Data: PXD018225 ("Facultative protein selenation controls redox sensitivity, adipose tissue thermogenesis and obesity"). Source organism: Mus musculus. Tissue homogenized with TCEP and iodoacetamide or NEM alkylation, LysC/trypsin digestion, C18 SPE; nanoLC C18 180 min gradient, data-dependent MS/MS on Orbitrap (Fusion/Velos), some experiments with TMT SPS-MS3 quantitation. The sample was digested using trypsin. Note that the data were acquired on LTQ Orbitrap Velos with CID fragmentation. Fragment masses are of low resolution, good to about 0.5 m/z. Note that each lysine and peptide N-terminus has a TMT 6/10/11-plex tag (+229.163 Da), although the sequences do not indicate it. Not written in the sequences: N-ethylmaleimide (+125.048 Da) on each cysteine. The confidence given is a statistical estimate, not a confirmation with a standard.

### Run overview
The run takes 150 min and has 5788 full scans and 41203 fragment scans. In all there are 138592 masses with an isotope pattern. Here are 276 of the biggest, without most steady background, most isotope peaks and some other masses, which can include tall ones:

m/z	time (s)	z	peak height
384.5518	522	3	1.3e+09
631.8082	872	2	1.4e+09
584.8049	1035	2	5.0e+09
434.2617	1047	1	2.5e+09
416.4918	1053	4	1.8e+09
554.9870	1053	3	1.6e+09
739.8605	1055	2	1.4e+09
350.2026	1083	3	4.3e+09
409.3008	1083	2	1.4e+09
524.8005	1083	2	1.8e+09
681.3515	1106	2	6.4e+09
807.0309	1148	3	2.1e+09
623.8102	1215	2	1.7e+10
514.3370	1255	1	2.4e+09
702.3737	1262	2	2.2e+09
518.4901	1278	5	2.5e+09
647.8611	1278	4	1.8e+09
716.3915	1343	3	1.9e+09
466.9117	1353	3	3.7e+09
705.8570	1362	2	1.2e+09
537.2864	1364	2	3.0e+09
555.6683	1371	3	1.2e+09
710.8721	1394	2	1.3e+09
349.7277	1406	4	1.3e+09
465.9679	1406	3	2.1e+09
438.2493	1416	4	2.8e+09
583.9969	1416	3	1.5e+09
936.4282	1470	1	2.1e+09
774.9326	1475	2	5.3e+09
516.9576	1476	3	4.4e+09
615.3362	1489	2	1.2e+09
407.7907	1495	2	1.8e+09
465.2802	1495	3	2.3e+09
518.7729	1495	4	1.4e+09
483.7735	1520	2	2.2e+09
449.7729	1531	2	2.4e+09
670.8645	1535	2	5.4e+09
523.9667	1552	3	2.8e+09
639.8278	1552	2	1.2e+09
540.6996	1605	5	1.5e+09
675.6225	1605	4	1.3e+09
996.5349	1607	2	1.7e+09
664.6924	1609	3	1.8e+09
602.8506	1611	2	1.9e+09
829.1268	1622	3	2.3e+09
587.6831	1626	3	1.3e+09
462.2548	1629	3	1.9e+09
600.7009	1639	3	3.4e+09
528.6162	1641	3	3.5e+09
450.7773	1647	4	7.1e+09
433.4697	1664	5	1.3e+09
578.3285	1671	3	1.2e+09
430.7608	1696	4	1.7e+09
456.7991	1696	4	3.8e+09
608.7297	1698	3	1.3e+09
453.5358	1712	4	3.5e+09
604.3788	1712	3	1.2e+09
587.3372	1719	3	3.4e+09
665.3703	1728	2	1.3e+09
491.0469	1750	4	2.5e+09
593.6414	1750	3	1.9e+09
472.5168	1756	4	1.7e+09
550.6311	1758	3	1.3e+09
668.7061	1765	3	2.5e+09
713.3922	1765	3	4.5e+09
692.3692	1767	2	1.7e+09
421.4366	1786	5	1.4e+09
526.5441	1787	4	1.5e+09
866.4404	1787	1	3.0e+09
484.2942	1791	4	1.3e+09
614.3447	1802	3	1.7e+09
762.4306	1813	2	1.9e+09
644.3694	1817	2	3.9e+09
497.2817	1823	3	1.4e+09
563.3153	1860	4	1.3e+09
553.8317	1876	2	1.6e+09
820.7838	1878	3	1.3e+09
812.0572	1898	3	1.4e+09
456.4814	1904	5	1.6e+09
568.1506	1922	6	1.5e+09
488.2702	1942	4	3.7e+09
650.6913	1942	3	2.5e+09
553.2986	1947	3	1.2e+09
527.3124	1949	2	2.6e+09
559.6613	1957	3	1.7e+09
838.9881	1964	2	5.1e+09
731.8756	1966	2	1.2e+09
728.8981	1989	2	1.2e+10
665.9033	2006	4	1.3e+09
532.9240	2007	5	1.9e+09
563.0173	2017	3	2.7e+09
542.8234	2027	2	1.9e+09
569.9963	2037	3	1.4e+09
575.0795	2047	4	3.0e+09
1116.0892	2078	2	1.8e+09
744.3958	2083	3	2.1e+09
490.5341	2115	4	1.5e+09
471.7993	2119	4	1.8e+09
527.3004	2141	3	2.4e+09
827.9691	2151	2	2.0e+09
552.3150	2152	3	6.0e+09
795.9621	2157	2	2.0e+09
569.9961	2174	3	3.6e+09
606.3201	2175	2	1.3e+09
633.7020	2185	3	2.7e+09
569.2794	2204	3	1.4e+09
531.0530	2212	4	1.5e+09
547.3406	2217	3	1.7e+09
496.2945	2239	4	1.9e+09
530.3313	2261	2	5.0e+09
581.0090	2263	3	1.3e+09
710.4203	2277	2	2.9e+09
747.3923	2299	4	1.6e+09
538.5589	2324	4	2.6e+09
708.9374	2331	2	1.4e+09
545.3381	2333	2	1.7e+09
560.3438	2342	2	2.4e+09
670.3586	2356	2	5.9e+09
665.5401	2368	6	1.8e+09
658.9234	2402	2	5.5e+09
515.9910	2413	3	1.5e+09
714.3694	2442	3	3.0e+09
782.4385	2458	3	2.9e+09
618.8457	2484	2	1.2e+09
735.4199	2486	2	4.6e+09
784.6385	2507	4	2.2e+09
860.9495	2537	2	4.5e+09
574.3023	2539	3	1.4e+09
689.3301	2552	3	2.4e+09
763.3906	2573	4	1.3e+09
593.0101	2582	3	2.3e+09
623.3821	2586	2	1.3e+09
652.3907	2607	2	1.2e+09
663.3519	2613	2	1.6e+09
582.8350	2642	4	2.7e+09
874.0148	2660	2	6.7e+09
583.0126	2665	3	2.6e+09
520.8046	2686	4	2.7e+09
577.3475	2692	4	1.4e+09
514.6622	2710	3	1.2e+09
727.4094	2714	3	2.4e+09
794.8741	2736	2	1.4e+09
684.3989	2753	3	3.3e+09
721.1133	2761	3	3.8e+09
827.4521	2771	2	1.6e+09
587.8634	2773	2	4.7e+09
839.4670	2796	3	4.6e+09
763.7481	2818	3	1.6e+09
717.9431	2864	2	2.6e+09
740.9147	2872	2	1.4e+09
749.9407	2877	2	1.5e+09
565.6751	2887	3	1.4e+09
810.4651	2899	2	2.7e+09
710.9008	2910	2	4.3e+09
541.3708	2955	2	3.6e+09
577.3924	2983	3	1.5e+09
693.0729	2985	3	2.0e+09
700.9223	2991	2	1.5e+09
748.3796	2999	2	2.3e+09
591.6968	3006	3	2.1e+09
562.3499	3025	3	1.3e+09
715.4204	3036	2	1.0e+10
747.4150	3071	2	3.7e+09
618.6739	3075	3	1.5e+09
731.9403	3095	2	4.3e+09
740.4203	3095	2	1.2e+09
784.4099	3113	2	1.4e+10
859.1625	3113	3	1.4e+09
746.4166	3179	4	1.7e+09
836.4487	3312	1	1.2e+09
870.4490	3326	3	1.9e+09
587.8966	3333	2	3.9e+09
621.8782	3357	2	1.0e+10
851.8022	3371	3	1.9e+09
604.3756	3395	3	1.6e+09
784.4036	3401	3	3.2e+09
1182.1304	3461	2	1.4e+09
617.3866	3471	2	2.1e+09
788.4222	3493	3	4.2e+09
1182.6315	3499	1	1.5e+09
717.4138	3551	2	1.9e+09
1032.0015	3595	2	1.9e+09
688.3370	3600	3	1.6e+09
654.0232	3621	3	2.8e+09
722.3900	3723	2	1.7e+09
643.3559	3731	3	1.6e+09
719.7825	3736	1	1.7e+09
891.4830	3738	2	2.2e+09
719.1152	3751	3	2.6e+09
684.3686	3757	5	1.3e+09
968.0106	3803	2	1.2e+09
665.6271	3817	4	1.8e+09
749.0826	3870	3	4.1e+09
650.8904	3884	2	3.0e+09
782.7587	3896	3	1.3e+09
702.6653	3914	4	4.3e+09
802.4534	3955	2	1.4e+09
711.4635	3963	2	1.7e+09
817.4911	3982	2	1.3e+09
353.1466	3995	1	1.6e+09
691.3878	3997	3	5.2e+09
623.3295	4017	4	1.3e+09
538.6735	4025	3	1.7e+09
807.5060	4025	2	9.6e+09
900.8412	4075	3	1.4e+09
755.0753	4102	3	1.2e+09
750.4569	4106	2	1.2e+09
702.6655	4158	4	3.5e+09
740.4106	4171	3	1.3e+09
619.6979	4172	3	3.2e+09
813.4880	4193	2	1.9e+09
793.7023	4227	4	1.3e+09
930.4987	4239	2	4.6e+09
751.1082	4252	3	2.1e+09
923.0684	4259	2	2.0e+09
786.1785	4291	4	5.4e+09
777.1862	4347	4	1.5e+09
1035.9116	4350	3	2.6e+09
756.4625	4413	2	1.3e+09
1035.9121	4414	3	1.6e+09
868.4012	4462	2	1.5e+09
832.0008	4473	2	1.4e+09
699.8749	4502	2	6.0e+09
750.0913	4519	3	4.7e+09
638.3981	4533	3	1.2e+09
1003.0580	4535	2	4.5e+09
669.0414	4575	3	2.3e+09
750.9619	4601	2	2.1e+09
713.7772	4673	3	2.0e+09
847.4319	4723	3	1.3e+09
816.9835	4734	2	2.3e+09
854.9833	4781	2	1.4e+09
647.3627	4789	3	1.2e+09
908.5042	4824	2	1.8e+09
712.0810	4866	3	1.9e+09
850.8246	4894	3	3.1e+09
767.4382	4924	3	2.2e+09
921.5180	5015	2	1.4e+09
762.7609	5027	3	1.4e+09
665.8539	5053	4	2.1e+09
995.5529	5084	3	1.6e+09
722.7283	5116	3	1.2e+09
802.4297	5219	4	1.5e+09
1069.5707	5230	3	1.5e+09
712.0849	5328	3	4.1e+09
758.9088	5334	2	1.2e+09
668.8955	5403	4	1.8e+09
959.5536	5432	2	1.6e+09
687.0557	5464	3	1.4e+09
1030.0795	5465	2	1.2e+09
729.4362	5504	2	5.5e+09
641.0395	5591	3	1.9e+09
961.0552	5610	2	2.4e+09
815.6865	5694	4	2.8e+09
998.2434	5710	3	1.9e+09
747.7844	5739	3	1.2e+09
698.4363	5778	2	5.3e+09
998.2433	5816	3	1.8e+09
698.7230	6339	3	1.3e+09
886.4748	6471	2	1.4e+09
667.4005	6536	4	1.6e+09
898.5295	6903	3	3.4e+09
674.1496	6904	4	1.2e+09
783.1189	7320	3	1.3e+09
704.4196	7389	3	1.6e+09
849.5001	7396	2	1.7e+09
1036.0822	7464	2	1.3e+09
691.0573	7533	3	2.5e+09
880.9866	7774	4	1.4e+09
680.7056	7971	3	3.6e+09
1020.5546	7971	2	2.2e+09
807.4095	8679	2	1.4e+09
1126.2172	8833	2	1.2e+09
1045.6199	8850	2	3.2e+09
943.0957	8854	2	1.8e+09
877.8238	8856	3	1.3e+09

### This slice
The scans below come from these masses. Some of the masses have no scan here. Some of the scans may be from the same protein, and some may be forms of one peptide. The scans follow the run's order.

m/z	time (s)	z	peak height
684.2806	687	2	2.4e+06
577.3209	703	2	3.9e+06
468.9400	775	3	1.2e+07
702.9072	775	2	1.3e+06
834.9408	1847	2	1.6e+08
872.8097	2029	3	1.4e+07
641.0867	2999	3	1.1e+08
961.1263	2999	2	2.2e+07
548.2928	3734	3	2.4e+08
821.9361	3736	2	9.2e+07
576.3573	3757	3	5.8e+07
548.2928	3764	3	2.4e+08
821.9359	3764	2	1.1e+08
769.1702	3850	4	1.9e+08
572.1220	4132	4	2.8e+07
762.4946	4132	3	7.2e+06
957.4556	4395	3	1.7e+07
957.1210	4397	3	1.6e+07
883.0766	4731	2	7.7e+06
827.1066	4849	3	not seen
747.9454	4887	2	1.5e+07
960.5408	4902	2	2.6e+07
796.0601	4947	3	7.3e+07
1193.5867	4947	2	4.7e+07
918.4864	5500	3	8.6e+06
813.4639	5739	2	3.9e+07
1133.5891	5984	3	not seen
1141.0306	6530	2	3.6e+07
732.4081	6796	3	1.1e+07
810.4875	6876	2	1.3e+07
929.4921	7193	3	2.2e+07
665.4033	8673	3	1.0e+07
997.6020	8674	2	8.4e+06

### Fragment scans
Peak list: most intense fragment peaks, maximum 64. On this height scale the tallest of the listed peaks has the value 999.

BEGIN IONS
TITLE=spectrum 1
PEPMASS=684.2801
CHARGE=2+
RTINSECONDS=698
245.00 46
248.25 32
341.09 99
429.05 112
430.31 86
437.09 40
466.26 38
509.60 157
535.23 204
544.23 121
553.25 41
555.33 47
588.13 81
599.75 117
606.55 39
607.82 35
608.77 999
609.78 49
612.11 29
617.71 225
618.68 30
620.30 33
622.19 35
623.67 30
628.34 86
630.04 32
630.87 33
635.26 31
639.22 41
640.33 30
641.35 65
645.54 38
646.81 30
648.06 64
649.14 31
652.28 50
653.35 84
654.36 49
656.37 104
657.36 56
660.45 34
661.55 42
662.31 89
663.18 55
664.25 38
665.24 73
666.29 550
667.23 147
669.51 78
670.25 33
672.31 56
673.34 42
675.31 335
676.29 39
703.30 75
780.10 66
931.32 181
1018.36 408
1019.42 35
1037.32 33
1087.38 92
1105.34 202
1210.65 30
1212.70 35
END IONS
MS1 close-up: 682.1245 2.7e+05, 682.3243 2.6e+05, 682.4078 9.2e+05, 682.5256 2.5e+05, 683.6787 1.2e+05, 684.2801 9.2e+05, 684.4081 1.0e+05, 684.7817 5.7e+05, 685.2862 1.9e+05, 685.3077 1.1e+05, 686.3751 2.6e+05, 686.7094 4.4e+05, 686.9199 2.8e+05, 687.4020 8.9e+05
Proposed peptides:
  TAGEDCSSED - almost certain, 99%
Identified fragments: {"y2-H2O": 245.00, "y4": 437.09, "b4": 588.13, "y5": 665.24, "p-H2O(2+)": 675.31, "b5": 703.30, "y6": 780.10, "b6": 931.32, "b7": 1018.36, "b7 isotope": 1019.42, "y9": 1037.32, "b8-H2O": 1087.38, "b8": 1105.34}

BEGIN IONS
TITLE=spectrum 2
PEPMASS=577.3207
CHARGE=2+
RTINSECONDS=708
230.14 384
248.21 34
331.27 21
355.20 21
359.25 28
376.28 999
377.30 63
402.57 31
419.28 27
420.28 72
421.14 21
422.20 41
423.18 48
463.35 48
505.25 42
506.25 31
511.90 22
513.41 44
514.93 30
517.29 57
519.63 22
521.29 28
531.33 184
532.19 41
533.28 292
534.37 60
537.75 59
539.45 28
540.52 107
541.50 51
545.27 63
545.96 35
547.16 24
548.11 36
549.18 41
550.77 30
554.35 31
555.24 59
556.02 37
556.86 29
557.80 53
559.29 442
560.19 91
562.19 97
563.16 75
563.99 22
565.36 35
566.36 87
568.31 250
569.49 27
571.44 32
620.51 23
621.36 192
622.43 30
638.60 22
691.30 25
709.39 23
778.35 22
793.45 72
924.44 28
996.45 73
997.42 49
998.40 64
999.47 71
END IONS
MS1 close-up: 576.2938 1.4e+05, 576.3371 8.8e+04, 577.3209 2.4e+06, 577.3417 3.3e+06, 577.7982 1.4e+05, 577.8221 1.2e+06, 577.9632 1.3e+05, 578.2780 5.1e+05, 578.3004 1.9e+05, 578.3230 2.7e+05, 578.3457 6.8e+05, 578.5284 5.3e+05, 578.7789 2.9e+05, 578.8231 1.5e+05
Proposed peptides:
  MGDSASK - highly likely, 90%
Identified fragments: {"y1-NH3": 359.25, "y1": 376.28, "y1 isotope": 377.30, "y2": 463.35, "a3": 505.25, "y3-NH3": 517.29, "b3": 533.28, "y3": 534.37, "p-H2O(2+)": 568.31, "y4": 621.36, "y4 isotope": 622.43, "b5": 691.30, "b6": 778.35, "y6": 793.45}

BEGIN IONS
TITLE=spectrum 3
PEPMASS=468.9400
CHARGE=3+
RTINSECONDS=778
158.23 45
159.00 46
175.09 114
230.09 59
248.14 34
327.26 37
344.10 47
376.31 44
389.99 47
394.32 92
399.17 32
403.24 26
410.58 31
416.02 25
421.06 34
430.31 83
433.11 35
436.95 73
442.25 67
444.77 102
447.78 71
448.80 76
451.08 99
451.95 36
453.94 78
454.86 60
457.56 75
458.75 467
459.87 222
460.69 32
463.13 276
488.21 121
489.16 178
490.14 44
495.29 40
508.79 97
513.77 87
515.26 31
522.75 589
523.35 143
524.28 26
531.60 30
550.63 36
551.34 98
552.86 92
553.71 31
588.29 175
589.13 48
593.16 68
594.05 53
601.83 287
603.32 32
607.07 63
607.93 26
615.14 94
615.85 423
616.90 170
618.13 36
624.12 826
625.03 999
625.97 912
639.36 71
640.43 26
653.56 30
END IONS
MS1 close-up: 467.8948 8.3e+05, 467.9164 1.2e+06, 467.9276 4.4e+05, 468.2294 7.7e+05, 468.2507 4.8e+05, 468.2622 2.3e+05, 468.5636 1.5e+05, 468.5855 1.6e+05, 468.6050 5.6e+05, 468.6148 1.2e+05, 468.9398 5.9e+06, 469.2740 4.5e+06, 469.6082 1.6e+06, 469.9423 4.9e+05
Proposed peptides:
  AEKEQWR - highly likely, 95%
Identified fragments: {"Imm-W": 159.00, "y1": 175.09, "b3(2+)": 394.32, "b2": 430.31, "b4(2+)": 458.75, "p-H2O(3+)": 463.13, "y5(2+)": 488.21, "y3": 489.16, "y3 isotope": 490.14, "b5-H2O(2+)": 513.77, "b5(2+)": 522.75, "y6(2+)": 552.86, "b6(2+)": 615.85}

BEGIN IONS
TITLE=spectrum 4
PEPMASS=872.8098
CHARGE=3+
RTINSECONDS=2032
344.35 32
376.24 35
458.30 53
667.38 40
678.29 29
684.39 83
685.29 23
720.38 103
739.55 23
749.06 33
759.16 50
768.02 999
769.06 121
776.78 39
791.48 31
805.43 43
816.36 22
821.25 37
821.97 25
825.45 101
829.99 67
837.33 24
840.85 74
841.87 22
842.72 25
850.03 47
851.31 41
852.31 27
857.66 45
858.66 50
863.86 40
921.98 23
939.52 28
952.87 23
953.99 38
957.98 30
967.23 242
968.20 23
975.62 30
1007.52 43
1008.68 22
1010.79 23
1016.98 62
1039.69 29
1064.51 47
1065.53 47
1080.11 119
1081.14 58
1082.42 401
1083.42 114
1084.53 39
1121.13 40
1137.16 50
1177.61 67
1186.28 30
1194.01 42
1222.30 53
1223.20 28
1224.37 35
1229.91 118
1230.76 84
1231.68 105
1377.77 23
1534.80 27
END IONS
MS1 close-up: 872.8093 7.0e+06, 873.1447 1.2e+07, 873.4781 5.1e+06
Proposed peptides:
  NNPEPWN[+0.9840]KLGPNEQYK - almost certain, 98%
Identified fragments: {"b1": 344.35, "y1": 376.24, "b2": 458.30, "b4": 684.39, "b4 isotope": 685.29, "b8(2+)": 720.38, "y9(2+)": 768.02, "b10(2+)": 805.43, "y10(2+)": 825.45, "b13(2+)": 975.62, "y6": 1007.52, "y6 isotope": 1008.68, "b14(2+)": 1039.69, "y14(2+)": 1080.11, "b7": 1082.42, "b7 isotope": 1083.42, "b15(2+)": 1121.13, "y15(2+)": 1137.16, "y8": 1177.61}

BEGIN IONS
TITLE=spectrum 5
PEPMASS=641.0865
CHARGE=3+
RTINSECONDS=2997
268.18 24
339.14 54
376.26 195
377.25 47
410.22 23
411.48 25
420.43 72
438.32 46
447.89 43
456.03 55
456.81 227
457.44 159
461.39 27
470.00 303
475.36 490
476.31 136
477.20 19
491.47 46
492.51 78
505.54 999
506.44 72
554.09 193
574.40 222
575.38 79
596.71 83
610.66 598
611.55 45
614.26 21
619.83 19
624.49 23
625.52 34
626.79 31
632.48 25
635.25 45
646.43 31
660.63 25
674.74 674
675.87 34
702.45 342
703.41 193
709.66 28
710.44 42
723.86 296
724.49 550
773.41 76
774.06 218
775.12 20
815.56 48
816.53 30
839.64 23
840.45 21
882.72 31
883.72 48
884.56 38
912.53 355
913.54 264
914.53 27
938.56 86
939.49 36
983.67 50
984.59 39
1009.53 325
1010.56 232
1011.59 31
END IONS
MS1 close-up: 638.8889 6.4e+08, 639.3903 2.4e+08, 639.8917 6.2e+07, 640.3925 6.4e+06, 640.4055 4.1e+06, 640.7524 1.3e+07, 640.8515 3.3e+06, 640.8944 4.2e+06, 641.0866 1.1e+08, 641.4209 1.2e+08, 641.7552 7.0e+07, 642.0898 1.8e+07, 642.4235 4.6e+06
Proposed peptides:
  RGPVVTVAPLGAVVK - almost certain, 99%
Identified fragments: {"y1": 376.26, "y1 isotope": 377.25, "y7(2+)": 456.81, "b7(2+)": 470.00, "y2": 475.36, "y2 isotope": 476.31, "b8(2+)": 505.54, "b9(2+)": 554.09, "y3": 574.40, "y3 isotope": 575.38, "b10(2+)": 610.66, "b12(2+)": 674.74, "y5": 702.45, "y5 isotope": 703.41, "b13(2+)": 723.86, "y6": 815.56, "y6 isotope": 816.53, "b6": 839.64, "y7": 912.53, "y7 isotope": 913.54, "b7": 938.56, "b7 isotope": 939.49, "y8": 983.67, "y8 isotope": 984.59, "b8": 1009.53, "b8 isotope": 1010.56}

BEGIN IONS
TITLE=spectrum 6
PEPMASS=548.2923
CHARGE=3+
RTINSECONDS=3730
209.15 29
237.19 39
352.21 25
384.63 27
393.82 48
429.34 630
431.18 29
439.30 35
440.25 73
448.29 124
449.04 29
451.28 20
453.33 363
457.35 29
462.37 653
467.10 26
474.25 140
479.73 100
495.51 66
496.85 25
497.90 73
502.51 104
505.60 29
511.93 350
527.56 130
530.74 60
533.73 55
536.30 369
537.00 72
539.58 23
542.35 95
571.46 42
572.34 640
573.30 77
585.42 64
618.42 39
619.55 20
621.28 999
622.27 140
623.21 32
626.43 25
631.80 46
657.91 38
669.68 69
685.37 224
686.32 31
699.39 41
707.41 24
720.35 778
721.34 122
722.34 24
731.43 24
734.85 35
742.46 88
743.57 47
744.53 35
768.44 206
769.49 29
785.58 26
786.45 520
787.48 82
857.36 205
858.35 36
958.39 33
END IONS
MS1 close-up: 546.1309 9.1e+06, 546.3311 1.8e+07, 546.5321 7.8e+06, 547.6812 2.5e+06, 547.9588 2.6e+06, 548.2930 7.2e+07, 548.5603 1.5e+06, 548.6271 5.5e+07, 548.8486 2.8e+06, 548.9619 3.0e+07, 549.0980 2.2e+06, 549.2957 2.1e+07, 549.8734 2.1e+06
Proposed peptides:
  VGADLTHVFCAR - almost certain, 99%
Identified fragments: {"b6(2+)": 393.82, "a3 or y6(2+)": 429.34, "b3-H2O": 439.30, "b7-H2O(2+)": 453.33, "b3": 457.35, "b7(2+)": 462.37, "y3": 474.25, "y7(2+)": 479.73, "b8(2+)": 511.93, "y8(2+)": 536.30, "p-H2O(3+)": 542.35, "b4": 572.34, "b4 isotope": 573.30, "y4": 621.28, "y4 isotope": 622.27, "y11(2+)": 657.91, "b5": 685.37, "b5 isotope": 686.32, "b10(2+)": 699.39, "y5": 720.35, "y5 isotope": 721.34, "b11(2+)": 734.85, "b6-H2O": 768.44, "b6-H2O isotope": 769.49, "b6": 786.45, "b6 isotope": 787.48, "y6": 857.36, "y6 isotope": 858.35, "y7": 958.39}

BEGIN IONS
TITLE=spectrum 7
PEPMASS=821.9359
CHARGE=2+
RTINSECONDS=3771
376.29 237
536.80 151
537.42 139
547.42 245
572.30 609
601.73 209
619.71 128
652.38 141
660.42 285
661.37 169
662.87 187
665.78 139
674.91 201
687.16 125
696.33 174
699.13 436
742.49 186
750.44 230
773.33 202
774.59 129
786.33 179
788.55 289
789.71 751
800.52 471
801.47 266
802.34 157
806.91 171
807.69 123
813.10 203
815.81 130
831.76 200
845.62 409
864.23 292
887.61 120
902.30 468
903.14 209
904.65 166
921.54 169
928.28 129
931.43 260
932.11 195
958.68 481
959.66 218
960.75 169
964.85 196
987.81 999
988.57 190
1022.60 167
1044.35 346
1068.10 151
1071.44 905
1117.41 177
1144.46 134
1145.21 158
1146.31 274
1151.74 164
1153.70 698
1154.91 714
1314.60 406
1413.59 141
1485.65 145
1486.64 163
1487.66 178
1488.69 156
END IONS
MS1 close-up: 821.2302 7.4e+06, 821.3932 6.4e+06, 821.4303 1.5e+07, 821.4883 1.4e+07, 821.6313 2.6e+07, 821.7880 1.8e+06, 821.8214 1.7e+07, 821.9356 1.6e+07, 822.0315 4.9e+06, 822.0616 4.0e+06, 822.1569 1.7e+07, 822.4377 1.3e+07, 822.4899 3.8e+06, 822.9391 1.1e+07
The same neutral mass as scan 6, in a different charge state. Recurring here: scan 6's b4, b6 and y7.
Proposed peptides:
  VGADLTHVFCAR - almost certain, 98%
Identified fragments: {"b4": 572.30, "b6": 786.33, "p-H2O(2+)": 813.10, "y7": 958.68, "y7 isotope": 959.66, "b8": 1022.60, "y8": 1071.44, "b9-H2O": 1151.74, "y11": 1314.60}

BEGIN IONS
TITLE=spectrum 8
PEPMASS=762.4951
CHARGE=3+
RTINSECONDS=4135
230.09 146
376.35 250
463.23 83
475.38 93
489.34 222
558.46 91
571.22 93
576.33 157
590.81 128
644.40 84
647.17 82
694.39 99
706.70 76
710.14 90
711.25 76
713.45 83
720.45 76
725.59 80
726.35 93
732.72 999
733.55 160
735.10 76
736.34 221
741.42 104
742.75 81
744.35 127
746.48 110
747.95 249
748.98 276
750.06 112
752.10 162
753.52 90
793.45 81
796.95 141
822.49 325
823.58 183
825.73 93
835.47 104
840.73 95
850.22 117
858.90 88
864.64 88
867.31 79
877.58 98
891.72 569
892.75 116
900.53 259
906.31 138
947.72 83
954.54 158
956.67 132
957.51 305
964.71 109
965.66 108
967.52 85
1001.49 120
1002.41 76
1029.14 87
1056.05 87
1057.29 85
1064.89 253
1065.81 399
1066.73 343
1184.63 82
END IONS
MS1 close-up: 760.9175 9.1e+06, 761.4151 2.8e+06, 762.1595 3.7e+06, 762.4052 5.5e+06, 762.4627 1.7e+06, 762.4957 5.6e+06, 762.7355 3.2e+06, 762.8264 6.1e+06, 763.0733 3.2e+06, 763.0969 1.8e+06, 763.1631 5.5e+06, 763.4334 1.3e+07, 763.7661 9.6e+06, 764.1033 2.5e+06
Proposed peptides:
  YTSIVTLVKPHLVK - almost certain, 99%
Identified fragments: {"y1": 376.35, "y2": 475.38, "b4": 694.39, "y4": 725.59, "b9(2+)": 732.72, "b5": 793.45, "y10(2+)": 796.95, "y5": 822.49, "y5 isotope": 823.58, "b11-H2O(2+)": 840.73, "b12(2+)": 906.31}

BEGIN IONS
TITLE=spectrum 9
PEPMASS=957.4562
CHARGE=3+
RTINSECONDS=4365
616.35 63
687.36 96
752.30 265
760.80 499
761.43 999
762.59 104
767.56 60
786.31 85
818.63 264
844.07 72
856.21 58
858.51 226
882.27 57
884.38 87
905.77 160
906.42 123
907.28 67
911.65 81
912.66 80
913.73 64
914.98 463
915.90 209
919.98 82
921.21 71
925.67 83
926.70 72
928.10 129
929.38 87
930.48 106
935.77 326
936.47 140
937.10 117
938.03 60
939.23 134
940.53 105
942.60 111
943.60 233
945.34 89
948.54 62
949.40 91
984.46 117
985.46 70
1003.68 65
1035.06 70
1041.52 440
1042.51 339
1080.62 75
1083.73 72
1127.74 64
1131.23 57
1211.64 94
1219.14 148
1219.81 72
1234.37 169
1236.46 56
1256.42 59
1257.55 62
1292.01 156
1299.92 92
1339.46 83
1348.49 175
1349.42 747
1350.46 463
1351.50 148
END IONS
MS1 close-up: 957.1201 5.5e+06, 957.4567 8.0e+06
Proposed peptides:
  TAGEDCSSEDPPDGLGPSLAEQALR via the M+1 peak - highly likely, 90%
Identified fragments: {"y5": 616.35, "y6": 687.36, "y15(2+)": 760.80, "y16(2+)": 818.63, "b14(2+)": 858.51, "b15-H2O(2+)": 905.77, "b15(2+)": 914.98, "b16(2+)": 943.60, "y9": 984.46, "y9 isotope": 985.46, "y10": 1041.52, "y10 isotope": 1042.51, "y12": 1211.64, "b9 or y23(2+)": 1234.37, "b23(2+)": 1292.01, "b24(2+)": 1348.49, "b10": 1349.42, "b10 isotope": 1350.46}

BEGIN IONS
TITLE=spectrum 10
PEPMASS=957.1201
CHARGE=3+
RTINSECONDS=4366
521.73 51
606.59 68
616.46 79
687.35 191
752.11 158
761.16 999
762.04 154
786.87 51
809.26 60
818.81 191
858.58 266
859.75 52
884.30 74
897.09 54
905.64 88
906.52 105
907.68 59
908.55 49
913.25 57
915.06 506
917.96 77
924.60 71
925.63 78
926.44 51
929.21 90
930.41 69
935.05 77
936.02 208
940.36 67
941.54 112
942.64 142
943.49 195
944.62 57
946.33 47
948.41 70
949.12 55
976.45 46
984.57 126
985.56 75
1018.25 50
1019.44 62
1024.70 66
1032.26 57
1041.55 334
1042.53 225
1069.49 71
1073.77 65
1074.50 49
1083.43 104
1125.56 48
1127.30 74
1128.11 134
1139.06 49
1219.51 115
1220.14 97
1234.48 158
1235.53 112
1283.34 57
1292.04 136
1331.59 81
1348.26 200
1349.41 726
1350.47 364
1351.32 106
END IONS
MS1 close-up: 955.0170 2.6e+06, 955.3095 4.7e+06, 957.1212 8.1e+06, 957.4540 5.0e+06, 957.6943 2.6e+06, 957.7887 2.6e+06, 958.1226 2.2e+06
Proposed peptides:
  TAGEDCSSEDPPDGLGPSLAEQALR - highly likely, 90%
Identified fragments: {"y5": 616.46, "y6": 687.35, "y15(2+)": 761.16, "y16(2+)": 818.81, "b14(2+)": 858.58, "b15(2+)": 915.06, "b16(2+)": 943.49, "y9": 984.57, "y9 isotope": 985.56, "y10": 1041.55, "y10 isotope": 1042.53, "b9 or y23(2+)": 1234.48, "b23(2+)": 1292.04, "b10-H2O": 1331.59, "b24(2+)": 1348.26, "b10": 1349.41, "b10 isotope": 1350.47}

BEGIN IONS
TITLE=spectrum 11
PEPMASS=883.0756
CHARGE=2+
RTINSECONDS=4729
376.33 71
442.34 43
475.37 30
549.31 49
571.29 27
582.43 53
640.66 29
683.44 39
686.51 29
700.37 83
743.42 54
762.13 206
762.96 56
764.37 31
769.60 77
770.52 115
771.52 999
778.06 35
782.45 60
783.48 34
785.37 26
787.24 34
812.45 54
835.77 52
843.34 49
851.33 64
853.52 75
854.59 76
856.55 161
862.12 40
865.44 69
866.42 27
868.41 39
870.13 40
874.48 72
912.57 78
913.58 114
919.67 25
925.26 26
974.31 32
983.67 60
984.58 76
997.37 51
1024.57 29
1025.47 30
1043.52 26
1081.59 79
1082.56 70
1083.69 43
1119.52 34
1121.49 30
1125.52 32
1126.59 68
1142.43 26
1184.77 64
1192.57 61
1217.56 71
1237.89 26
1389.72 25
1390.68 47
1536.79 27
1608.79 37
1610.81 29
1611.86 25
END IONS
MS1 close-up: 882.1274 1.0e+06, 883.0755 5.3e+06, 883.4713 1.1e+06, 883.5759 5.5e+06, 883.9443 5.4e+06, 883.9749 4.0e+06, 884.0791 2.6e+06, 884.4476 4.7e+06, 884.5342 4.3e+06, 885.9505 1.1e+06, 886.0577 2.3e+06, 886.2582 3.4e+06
Relative to scan 5, the neutral mass is about 156.10 Da lighter. Shared peaks include that scan's y1, y2, y7 and y8. Moved by the same mass: that scan's b6 to 683.44 (b5 here), b7 to 782.45 (b6 here), b8 to 853.52 (b7 here).
Proposed peptides:
  GPVVTVAPLGAVVK - highly likely, 90%
Identified fragments: {"y1": 376.33, "y2": 475.37, "b4": 582.43, "b5": 683.44, "b6-H2O": 764.37, "b6": 782.45, "b6 isotope": 783.48, "b7": 853.52, "y7": 912.57, "y8": 983.67, "b13": 1389.72}

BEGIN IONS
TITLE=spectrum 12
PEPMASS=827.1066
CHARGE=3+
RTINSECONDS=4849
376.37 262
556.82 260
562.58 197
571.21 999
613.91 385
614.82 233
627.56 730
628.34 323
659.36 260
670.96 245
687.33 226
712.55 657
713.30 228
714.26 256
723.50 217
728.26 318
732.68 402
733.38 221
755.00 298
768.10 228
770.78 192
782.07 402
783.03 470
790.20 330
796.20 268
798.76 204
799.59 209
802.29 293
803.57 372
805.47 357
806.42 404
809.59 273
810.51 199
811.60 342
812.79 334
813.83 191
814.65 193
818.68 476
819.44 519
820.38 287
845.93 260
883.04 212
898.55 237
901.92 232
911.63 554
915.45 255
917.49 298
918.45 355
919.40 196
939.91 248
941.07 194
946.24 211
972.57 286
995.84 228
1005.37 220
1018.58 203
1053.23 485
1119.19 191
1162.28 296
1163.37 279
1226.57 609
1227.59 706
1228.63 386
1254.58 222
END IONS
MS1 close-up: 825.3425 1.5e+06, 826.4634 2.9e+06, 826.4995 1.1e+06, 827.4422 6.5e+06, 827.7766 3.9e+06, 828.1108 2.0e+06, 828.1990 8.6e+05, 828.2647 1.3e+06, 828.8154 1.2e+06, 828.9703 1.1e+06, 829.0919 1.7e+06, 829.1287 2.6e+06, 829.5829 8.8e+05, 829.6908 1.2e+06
Proposed peptides:
  GMEEEPTHLPLVVCVDK - highly likely, 95%
Identified fragments: {"y1": 376.37, "b8(2+)": 571.21, "y8(2+)": 613.91, "b9(2+)": 627.56, "b11-H2O(2+)": 723.50, "b11(2+)": 732.68, "b12(2+)": 782.07, "b5": 805.47, "y4": 818.68, "y5": 917.49, "y8": 1226.57}

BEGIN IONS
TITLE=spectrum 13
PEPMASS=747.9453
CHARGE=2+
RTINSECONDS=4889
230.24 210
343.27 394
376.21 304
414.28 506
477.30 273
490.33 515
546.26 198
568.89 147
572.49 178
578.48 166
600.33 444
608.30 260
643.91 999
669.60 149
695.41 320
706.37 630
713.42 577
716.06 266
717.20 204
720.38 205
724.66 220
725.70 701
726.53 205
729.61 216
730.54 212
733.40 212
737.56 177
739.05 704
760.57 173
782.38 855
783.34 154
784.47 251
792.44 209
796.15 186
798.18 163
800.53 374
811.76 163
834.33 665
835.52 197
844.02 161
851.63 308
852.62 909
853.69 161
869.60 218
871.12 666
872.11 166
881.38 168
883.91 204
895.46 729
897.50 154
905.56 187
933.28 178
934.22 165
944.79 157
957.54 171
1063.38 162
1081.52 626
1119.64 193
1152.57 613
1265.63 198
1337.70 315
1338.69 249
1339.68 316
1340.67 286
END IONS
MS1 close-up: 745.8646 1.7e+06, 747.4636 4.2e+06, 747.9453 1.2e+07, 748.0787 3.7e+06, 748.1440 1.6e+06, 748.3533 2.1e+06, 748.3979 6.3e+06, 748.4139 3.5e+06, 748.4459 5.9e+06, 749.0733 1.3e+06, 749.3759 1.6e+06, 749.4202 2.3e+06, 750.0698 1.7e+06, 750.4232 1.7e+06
Proposed peptides:
  LAWLSSMTK - almost certain, 99%
Identified fragments: {"b1": 343.27, "y1": 376.21, "b2": 414.28, "y2": 477.30, "a3": 572.49, "b3": 600.33, "y3": 608.30, "y4": 695.41, "b4": 713.42, "p-H2O(2+)": 739.05, "y5": 782.38, "y5 isotope": 783.34, "b5": 800.53, "y6": 895.46, "y7": 1081.52, "b8": 1119.64, "y8": 1152.57}

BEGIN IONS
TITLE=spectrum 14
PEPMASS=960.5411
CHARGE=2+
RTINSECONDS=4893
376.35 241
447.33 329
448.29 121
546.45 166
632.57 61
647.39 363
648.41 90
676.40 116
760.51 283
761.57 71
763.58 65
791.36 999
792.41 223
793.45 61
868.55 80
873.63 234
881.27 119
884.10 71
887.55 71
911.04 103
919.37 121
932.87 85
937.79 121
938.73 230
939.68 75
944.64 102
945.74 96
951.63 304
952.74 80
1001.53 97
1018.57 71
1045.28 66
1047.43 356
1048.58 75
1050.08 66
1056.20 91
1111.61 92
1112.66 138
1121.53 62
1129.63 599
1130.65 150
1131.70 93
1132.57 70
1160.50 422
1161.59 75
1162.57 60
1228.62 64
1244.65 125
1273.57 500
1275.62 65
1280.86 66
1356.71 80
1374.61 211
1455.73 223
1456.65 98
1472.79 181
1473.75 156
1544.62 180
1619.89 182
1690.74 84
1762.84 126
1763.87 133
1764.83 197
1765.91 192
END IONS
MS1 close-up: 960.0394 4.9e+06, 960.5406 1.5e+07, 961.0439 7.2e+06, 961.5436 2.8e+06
Proposed peptides:
  AFCDQQLLTVAK - almost certain, 99%
Identified fragments: {"y1": 376.35, "y2": 447.33, "b2": 448.29, "y3": 546.45, "y4": 647.39, "b3": 676.40, "y5": 760.51, "y5 isotope": 761.57, "b4": 791.36, "b4 isotope": 792.41, "y6": 873.63, "b5": 919.37, "p-H2O(2+)": 951.63, "y7": 1001.53, "b6": 1047.43, "b6 isotope": 1048.58, "y8-H2O": 1111.61, "y8-NH3": 1112.66, "y8": 1129.63, "y8 isotope": 1130.65, "b7": 1160.50, "b7 isotope": 1161.59, "y9": 1244.65, "b8": 1273.57, "b9-H2O": 1356.71, "b9": 1374.61, "b10-H2O or y10-NH3": 1455.73, "y10": 1472.79, "y11": 1619.89}

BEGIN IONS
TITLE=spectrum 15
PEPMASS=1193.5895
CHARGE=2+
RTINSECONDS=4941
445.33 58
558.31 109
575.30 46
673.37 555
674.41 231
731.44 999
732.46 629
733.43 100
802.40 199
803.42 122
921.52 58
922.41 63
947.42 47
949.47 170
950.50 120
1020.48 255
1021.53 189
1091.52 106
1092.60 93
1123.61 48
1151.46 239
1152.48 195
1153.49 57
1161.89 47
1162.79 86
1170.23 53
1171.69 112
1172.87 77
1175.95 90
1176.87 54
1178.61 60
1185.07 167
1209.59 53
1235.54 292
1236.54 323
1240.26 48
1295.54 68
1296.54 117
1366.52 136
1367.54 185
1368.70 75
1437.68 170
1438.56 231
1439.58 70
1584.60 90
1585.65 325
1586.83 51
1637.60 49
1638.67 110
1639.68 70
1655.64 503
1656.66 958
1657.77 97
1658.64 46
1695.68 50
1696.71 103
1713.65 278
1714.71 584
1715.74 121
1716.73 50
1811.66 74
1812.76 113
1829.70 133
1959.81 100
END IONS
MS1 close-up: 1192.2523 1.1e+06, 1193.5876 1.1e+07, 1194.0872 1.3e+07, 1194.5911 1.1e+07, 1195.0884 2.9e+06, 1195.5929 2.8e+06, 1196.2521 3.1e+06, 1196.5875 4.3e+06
Proposed peptides:
  TNLDEFAMGSGSTDGVFGPVR - almost certain, 99%
Identified fragments: {"b2": 445.33, "b3": 558.31, "y5": 575.30, "b4": 673.37, "y6": 674.41, "y7": 731.44, "b5": 802.40, "b5 isotope": 803.42, "a6": 921.52, "y9": 947.42, "b6": 949.47, "b6 isotope": 950.50, "b7": 1020.48, "b7 isotope": 1021.53, "y11": 1091.52, "y11 isotope": 1092.60, "a8": 1123.61, "b8": 1151.46, "b8 isotope": 1152.48, "y12": 1178.61, "y13": 1235.54, "b10": 1295.54, "y14": 1366.52, "y15": 1437.68, "y16": 1584.60, "b14-H2O": 1637.60, "b14-NH3": 1638.67, "b14-NH3 isotope": 1639.68, "b14": 1655.64, "y17-NH3": 1696.71, "y17": 1713.65}

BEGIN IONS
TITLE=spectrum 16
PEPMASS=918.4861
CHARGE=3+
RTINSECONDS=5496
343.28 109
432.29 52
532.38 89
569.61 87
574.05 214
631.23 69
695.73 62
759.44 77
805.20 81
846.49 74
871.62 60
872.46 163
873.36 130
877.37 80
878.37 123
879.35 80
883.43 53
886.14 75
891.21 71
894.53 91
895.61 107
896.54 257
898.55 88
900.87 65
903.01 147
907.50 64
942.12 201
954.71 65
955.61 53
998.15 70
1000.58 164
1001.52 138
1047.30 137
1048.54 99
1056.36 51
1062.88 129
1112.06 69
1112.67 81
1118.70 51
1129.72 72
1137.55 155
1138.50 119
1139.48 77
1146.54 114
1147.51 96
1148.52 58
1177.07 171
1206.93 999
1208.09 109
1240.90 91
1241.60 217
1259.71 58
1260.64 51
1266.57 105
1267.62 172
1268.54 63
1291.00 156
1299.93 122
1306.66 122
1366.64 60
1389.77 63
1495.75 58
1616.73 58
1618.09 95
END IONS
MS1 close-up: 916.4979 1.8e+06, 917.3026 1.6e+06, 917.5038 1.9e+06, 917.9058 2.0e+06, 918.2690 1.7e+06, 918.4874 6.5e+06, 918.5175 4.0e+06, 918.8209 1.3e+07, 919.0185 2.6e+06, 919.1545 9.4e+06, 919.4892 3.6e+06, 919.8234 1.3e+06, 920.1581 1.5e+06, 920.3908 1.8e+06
Proposed peptides:
  LPGFSDSNVIEVEHQLQVEEVR - almost certain, 99%
Identified fragments: {"b1": 343.28, "y4": 532.38, "y14(3+) or y9(2+)": 569.61, "y5": 631.23, "y6": 759.44, "b6": 846.49, "y7": 872.46, "b14(2+)": 877.37, "y16(2+)": 954.71, "b16(2+)": 998.15, "y8": 1000.58, "b18(2+)": 1112.06, "y9": 1137.55, "y9 isotope": 1138.50, "b9": 1146.54, "b9 isotope": 1147.51, "b20(2+)": 1240.90, "b10-H2O": 1241.60, "b10": 1259.71, "b10 isotope": 1260.64, "y10": 1266.57, "b13": 1616.73}

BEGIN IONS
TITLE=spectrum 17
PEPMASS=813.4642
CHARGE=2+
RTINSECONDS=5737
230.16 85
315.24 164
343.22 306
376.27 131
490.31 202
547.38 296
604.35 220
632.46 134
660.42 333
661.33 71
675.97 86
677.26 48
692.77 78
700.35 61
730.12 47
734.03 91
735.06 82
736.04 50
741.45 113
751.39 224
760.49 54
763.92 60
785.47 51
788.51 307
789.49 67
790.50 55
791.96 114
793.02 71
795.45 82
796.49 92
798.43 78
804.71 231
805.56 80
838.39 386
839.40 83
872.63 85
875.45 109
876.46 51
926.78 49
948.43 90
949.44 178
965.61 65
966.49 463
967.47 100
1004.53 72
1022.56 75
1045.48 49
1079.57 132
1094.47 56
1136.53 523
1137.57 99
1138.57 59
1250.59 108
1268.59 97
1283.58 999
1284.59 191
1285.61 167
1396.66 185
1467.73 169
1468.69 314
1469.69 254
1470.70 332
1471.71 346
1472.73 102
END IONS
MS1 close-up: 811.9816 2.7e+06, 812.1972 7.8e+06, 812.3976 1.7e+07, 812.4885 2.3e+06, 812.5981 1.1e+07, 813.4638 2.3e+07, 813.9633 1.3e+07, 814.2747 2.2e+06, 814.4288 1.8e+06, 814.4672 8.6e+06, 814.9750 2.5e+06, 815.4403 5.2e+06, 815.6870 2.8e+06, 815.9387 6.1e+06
Proposed peptides:
  IFGIQSFCK - almost certain, 99%
Identified fragments: {"a1": 315.24, "b1": 343.22, "y1": 376.27, "b2": 490.31, "b3": 547.38, "y2": 604.35, "a4": 632.46, "b4": 660.42, "b4 isotope": 661.33, "y3": 751.39, "a5": 760.49, "b5": 788.51, "b5 isotope": 789.49, "p-H2O(2+)": 804.71, "y4": 838.39, "y4 isotope": 839.40, "b6": 875.45, "b6 isotope": 876.46, "y5-H2O": 948.43, "y5-NH3": 949.44, "y5": 966.49, "y5 isotope": 967.47, "b7-H2O": 1004.53, "b7": 1022.56, "y6": 1079.57, "y7": 1136.53, "y7 isotope": 1137.57, "b8": 1250.59, "y8": 1283.58, "y8 isotope": 1284.59}

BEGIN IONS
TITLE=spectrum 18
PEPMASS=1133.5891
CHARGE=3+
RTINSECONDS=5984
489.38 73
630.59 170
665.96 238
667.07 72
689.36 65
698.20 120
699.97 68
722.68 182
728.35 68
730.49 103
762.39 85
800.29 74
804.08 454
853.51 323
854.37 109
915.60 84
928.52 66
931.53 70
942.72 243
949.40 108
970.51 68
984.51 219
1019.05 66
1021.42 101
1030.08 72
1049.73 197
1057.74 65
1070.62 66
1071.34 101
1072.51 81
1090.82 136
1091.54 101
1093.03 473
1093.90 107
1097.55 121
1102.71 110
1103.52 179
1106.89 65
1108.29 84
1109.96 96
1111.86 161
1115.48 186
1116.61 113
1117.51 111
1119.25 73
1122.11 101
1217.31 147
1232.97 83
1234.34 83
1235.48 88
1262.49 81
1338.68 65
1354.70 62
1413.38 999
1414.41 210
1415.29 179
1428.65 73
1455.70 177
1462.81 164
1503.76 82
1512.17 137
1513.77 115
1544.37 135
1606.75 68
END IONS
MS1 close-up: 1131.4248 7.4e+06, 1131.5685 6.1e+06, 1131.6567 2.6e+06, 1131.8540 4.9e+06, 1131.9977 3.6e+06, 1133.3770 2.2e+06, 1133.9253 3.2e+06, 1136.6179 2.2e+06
Proposed peptides:
  TLENSPISSCDTSDAEGPLPVNSAAVLK - highly likely, 90%
Identified fragments: {"y2": 489.38, "y12(2+)": 698.20, "y5": 730.49, "y13(2+)": 762.39, "b6-H2O": 853.51, "b6-H2O isotope": 854.37, "y7": 931.53, "y17(2+)": 949.40, "b7": 984.51, "y25(2+)": 1413.38, "b26(2+)": 1455.70, "b27(2+)": 1512.17}

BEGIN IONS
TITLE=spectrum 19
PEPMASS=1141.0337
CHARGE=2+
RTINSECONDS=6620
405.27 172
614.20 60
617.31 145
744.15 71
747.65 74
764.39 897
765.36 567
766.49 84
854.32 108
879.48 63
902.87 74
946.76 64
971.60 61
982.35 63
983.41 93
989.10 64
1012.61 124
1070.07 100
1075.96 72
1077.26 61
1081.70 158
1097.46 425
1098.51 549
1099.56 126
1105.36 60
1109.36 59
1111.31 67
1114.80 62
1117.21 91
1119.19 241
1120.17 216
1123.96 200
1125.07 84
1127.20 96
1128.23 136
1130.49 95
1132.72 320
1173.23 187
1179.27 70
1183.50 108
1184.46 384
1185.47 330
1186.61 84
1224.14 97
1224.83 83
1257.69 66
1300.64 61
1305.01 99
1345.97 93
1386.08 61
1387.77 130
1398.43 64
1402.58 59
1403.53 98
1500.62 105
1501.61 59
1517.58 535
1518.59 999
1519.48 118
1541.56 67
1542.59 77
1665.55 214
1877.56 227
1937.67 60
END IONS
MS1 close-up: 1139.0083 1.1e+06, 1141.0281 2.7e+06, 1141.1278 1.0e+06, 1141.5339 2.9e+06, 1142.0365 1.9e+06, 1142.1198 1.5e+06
Proposed peptides:
  DFTFNQDSFADFPDMVR - almost certain, 99%
Identified fragments: {"y3": 405.27, "y5": 617.31, "y6": 764.39, "y6 isotope": 765.36, "b5": 854.32, "y7": 879.48, "b6": 982.35, "y9 or b7": 1097.46, "y10": 1184.46, "y10 isotope": 1185.47, "b10": 1402.58, "b11-NH3": 1500.62, "b11-NH3 isotope": 1501.61, "b11": 1517.58, "y13": 1541.56, "y13 isotope": 1542.59}

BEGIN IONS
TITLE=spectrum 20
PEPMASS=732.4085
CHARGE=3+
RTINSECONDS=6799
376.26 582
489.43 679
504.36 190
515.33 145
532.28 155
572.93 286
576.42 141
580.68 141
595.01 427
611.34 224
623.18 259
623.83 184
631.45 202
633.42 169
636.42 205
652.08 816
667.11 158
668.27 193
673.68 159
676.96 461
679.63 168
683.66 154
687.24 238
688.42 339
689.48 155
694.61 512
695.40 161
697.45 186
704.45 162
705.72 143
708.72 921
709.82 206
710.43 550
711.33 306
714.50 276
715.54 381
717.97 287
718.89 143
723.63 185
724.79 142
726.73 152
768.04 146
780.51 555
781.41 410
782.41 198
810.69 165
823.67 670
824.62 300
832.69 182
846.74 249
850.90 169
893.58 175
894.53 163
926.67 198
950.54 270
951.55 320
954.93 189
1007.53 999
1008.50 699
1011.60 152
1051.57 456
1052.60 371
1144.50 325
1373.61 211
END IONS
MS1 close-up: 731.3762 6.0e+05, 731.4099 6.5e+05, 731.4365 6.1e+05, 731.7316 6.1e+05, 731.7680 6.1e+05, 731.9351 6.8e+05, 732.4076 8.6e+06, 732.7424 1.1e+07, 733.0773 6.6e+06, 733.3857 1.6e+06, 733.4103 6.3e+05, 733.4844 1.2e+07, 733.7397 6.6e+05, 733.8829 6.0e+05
Proposed peptides:
  NPGLVLCHGGIFTPFLR - almost certain, 99%
Identified fragments: {"y9(2+)": 504.36, "y4-NH3": 515.33, "y4": 532.28, "y10(2+)": 572.93, "b8(2+)": 595.01, "b4": 611.34, "b9(2+)": 623.18, "y5": 633.42, "b10(2+)": 652.08, "y11(2+)": 687.24, "b11(2+)": 708.72, "b5": 710.43, "b5 isotope": 711.33, "p-H2O(3+)": 726.73, "y6": 780.51, "b6 or b13-H2O(2+)": 823.67, "b13(2+)": 832.69, "y7": 893.58, "y16(2+)": 926.67, "y8": 950.54, "y9": 1007.53, "y9 isotope": 1008.50, "b7": 1051.57, "b7 isotope": 1052.60, "y10": 1144.50}

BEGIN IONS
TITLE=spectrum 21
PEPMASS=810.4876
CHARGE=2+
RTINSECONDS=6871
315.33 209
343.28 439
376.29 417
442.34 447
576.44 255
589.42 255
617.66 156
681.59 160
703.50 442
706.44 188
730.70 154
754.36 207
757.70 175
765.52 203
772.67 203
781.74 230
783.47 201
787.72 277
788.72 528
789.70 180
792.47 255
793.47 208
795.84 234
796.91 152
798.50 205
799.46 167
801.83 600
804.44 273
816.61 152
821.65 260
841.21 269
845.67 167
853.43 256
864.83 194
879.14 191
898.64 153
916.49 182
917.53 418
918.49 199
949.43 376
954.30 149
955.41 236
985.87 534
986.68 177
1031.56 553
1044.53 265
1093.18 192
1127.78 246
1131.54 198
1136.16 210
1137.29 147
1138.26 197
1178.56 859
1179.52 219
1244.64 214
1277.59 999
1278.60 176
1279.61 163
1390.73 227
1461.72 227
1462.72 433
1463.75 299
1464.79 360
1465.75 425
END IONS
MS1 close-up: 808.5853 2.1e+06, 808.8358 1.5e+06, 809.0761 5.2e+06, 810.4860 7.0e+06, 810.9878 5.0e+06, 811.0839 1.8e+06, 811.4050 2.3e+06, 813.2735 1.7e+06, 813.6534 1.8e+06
Proposed peptides:
  IVFNLCSLK - almost certain, 99%
Identified fragments: {"a1": 315.33, "b1": 343.28, "y1": 376.29, "b2": 442.34, "y3": 576.44, "b3": 589.42, "b4": 703.50, "b5-H2O": 798.50, "p-H2O(2+)": 801.83, "y4": 804.44, "b5": 816.61, "y5": 917.53, "y5 isotope": 918.49, "y6": 1031.56, "b6": 1044.53, "b7": 1131.54, "y7": 1178.56, "y7 isotope": 1179.52, "b8": 1244.64, "y8": 1277.59, "y8 isotope": 1278.60}

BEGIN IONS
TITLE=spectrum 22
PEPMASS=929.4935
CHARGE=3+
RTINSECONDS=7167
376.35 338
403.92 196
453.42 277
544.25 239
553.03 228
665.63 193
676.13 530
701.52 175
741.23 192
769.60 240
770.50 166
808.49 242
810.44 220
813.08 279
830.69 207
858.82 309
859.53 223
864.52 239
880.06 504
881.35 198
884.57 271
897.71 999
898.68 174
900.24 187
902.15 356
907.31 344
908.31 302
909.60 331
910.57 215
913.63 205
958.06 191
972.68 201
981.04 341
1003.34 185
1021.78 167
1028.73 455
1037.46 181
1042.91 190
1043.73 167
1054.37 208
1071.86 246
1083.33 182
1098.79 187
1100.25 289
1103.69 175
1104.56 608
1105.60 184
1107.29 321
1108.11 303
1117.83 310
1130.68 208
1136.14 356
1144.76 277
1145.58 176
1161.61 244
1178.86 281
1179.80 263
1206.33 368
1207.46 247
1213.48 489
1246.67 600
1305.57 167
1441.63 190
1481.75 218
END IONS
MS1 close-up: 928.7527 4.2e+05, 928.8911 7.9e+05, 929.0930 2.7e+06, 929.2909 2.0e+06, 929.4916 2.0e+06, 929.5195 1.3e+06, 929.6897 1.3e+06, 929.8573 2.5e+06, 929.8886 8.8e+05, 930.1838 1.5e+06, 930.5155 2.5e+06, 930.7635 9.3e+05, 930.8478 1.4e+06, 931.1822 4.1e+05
Proposed peptides: unassigned

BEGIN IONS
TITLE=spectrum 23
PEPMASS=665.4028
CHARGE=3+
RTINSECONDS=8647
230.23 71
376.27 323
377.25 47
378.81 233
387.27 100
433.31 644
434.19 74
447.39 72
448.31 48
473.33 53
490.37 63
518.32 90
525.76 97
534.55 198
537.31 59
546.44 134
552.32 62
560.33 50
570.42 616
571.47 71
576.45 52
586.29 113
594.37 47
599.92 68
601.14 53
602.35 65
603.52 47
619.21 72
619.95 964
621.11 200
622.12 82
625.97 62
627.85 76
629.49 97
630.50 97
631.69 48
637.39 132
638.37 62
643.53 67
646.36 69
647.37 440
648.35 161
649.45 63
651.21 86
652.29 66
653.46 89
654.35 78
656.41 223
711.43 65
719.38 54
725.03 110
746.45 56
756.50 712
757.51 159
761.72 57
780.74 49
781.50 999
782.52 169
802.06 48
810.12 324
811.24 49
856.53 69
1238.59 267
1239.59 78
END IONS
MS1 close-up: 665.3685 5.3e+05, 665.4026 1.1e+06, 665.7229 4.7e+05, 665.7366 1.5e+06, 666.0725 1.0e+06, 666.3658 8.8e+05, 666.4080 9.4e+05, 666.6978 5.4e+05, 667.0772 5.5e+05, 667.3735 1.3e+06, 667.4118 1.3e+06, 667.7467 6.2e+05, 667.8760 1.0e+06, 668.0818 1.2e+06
Proposed peptides:
  YWFAATVAVPLIGK - highly likely, 90%
Identified fragments: {"y1": 376.27, "y1 isotope": 377.25, "y5(2+)": 378.81, "y2": 433.31, "y2 isotope": 434.19, "b7-H2O(2+)": 525.76, "y3": 546.44, "b8(2+)": 570.42, "b9(2+)": 619.95, "y11-H2O(2+)": 625.97, "b11(2+)": 725.03, "y5": 756.50, "y5 isotope": 757.51, "b12(2+)": 781.50, "b13(2+)": 810.12, "b9": 1238.59, "b9 isotope": 1239.59}

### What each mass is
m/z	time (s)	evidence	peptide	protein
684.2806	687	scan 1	TAGEDCSSED	Grpel2
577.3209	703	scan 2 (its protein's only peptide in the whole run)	MGDSASK	Msra (rests on one peptide)
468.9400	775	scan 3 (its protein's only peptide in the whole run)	AEKEQWR	Sco2 (rests on one peptide)
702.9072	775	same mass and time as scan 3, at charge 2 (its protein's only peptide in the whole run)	AEKEQWR	Sco2 (rests on one peptide)
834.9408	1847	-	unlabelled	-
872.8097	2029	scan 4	NNPEPWN[+0.9840]KLGPNEQYK	Ndufa4
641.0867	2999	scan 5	RGPVVTVAPLGAVVK	Tysnd1
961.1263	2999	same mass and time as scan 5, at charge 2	RGPVVTVAPLGAVVK	Tysnd1
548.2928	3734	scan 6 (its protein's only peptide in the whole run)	VGADLTHVFCAR	Naxd (rests on one peptide)
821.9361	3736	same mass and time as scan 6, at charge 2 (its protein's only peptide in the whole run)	VGADLTHVFCAR	Naxd (rests on one peptide)
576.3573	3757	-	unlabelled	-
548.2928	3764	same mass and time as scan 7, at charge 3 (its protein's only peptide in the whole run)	VGADLTHVFCAR	Naxd (rests on one peptide)
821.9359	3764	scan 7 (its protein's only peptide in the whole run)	VGADLTHVFCAR	Naxd (rests on one peptide)
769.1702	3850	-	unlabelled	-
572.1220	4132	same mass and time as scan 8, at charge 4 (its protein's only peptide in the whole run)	YTSIVTLVKPHLVK	Coq10b (rests on one peptide)
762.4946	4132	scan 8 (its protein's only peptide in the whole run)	YTSIVTLVKPHLVK	Coq10b (rests on one peptide)
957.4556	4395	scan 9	TAGEDCSSEDPPDGLGPSLAEQALR via the M+1 peak	Grpel2
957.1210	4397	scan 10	TAGEDCSSEDPPDGLGPSLAEQALR	Grpel2
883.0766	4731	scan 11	GPVVTVAPLGAVVK	Tysnd1
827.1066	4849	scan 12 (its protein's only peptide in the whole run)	GMEEEPTHLPLVVCVDK	Abca2 (rests on one peptide)
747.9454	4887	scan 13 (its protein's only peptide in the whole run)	LAWLSSMTK	Cog1 (rests on one peptide)
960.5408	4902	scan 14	AFCDQQLLTVAK	Qrsl1
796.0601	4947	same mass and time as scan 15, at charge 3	TNLDEFAMGSGSTDGVFGPVR	Qrsl1
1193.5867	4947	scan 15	TNLDEFAMGSGSTDGVFGPVR	Qrsl1
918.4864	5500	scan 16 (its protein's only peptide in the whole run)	LPGFSDSNVIEVEHQLQVEEVR	Loxl3 (rests on one peptide)
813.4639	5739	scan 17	IFGIQSFCK	Grpel2
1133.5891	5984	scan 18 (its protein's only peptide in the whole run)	TLENSPISSCDTSDAEGPLPVNSAAVLK	Afap1 (rests on one peptide)
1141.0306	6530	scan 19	DFTFNQDSFADFPDMVR	Gaa
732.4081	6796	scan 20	NPGLVLCHGGIFTPFLR	Tysnd1
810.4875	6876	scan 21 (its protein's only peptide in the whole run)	IVFNLCSLK	Gemin5 (rests on one peptide)
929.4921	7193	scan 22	unlabelled	-
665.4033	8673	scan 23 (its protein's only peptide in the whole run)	YWFAATVAVPLIGK	Derl1 (rests on one peptide)
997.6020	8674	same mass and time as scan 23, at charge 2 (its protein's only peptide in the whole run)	YWFAATVAVPLIGK	Derl1 (rests on one peptide)

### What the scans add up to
- Scans 1, 9, 10 and 17: 3 peptides of GrpE protein homolog 2, mitochondrial (Grpel2, O88396). These scans cover residues 38-62 and 102-110 of its 224 residues.
- Scans 5, 11 and 20: 3 peptides of Peroxisomal leader peptide-processing protease (Tysnd1, Q9DBA6). These scans cover residues 42-58 and 202-216 of its 568 residues.
- Scans 14 and 15: 2 peptides of Glutamyl-tRNA(Gln) amidotransferase subunit A, mitochondrial (Qrsl1, Q9CZN8). These scans cover residues 119-139 and 477-488 of its 525 residues.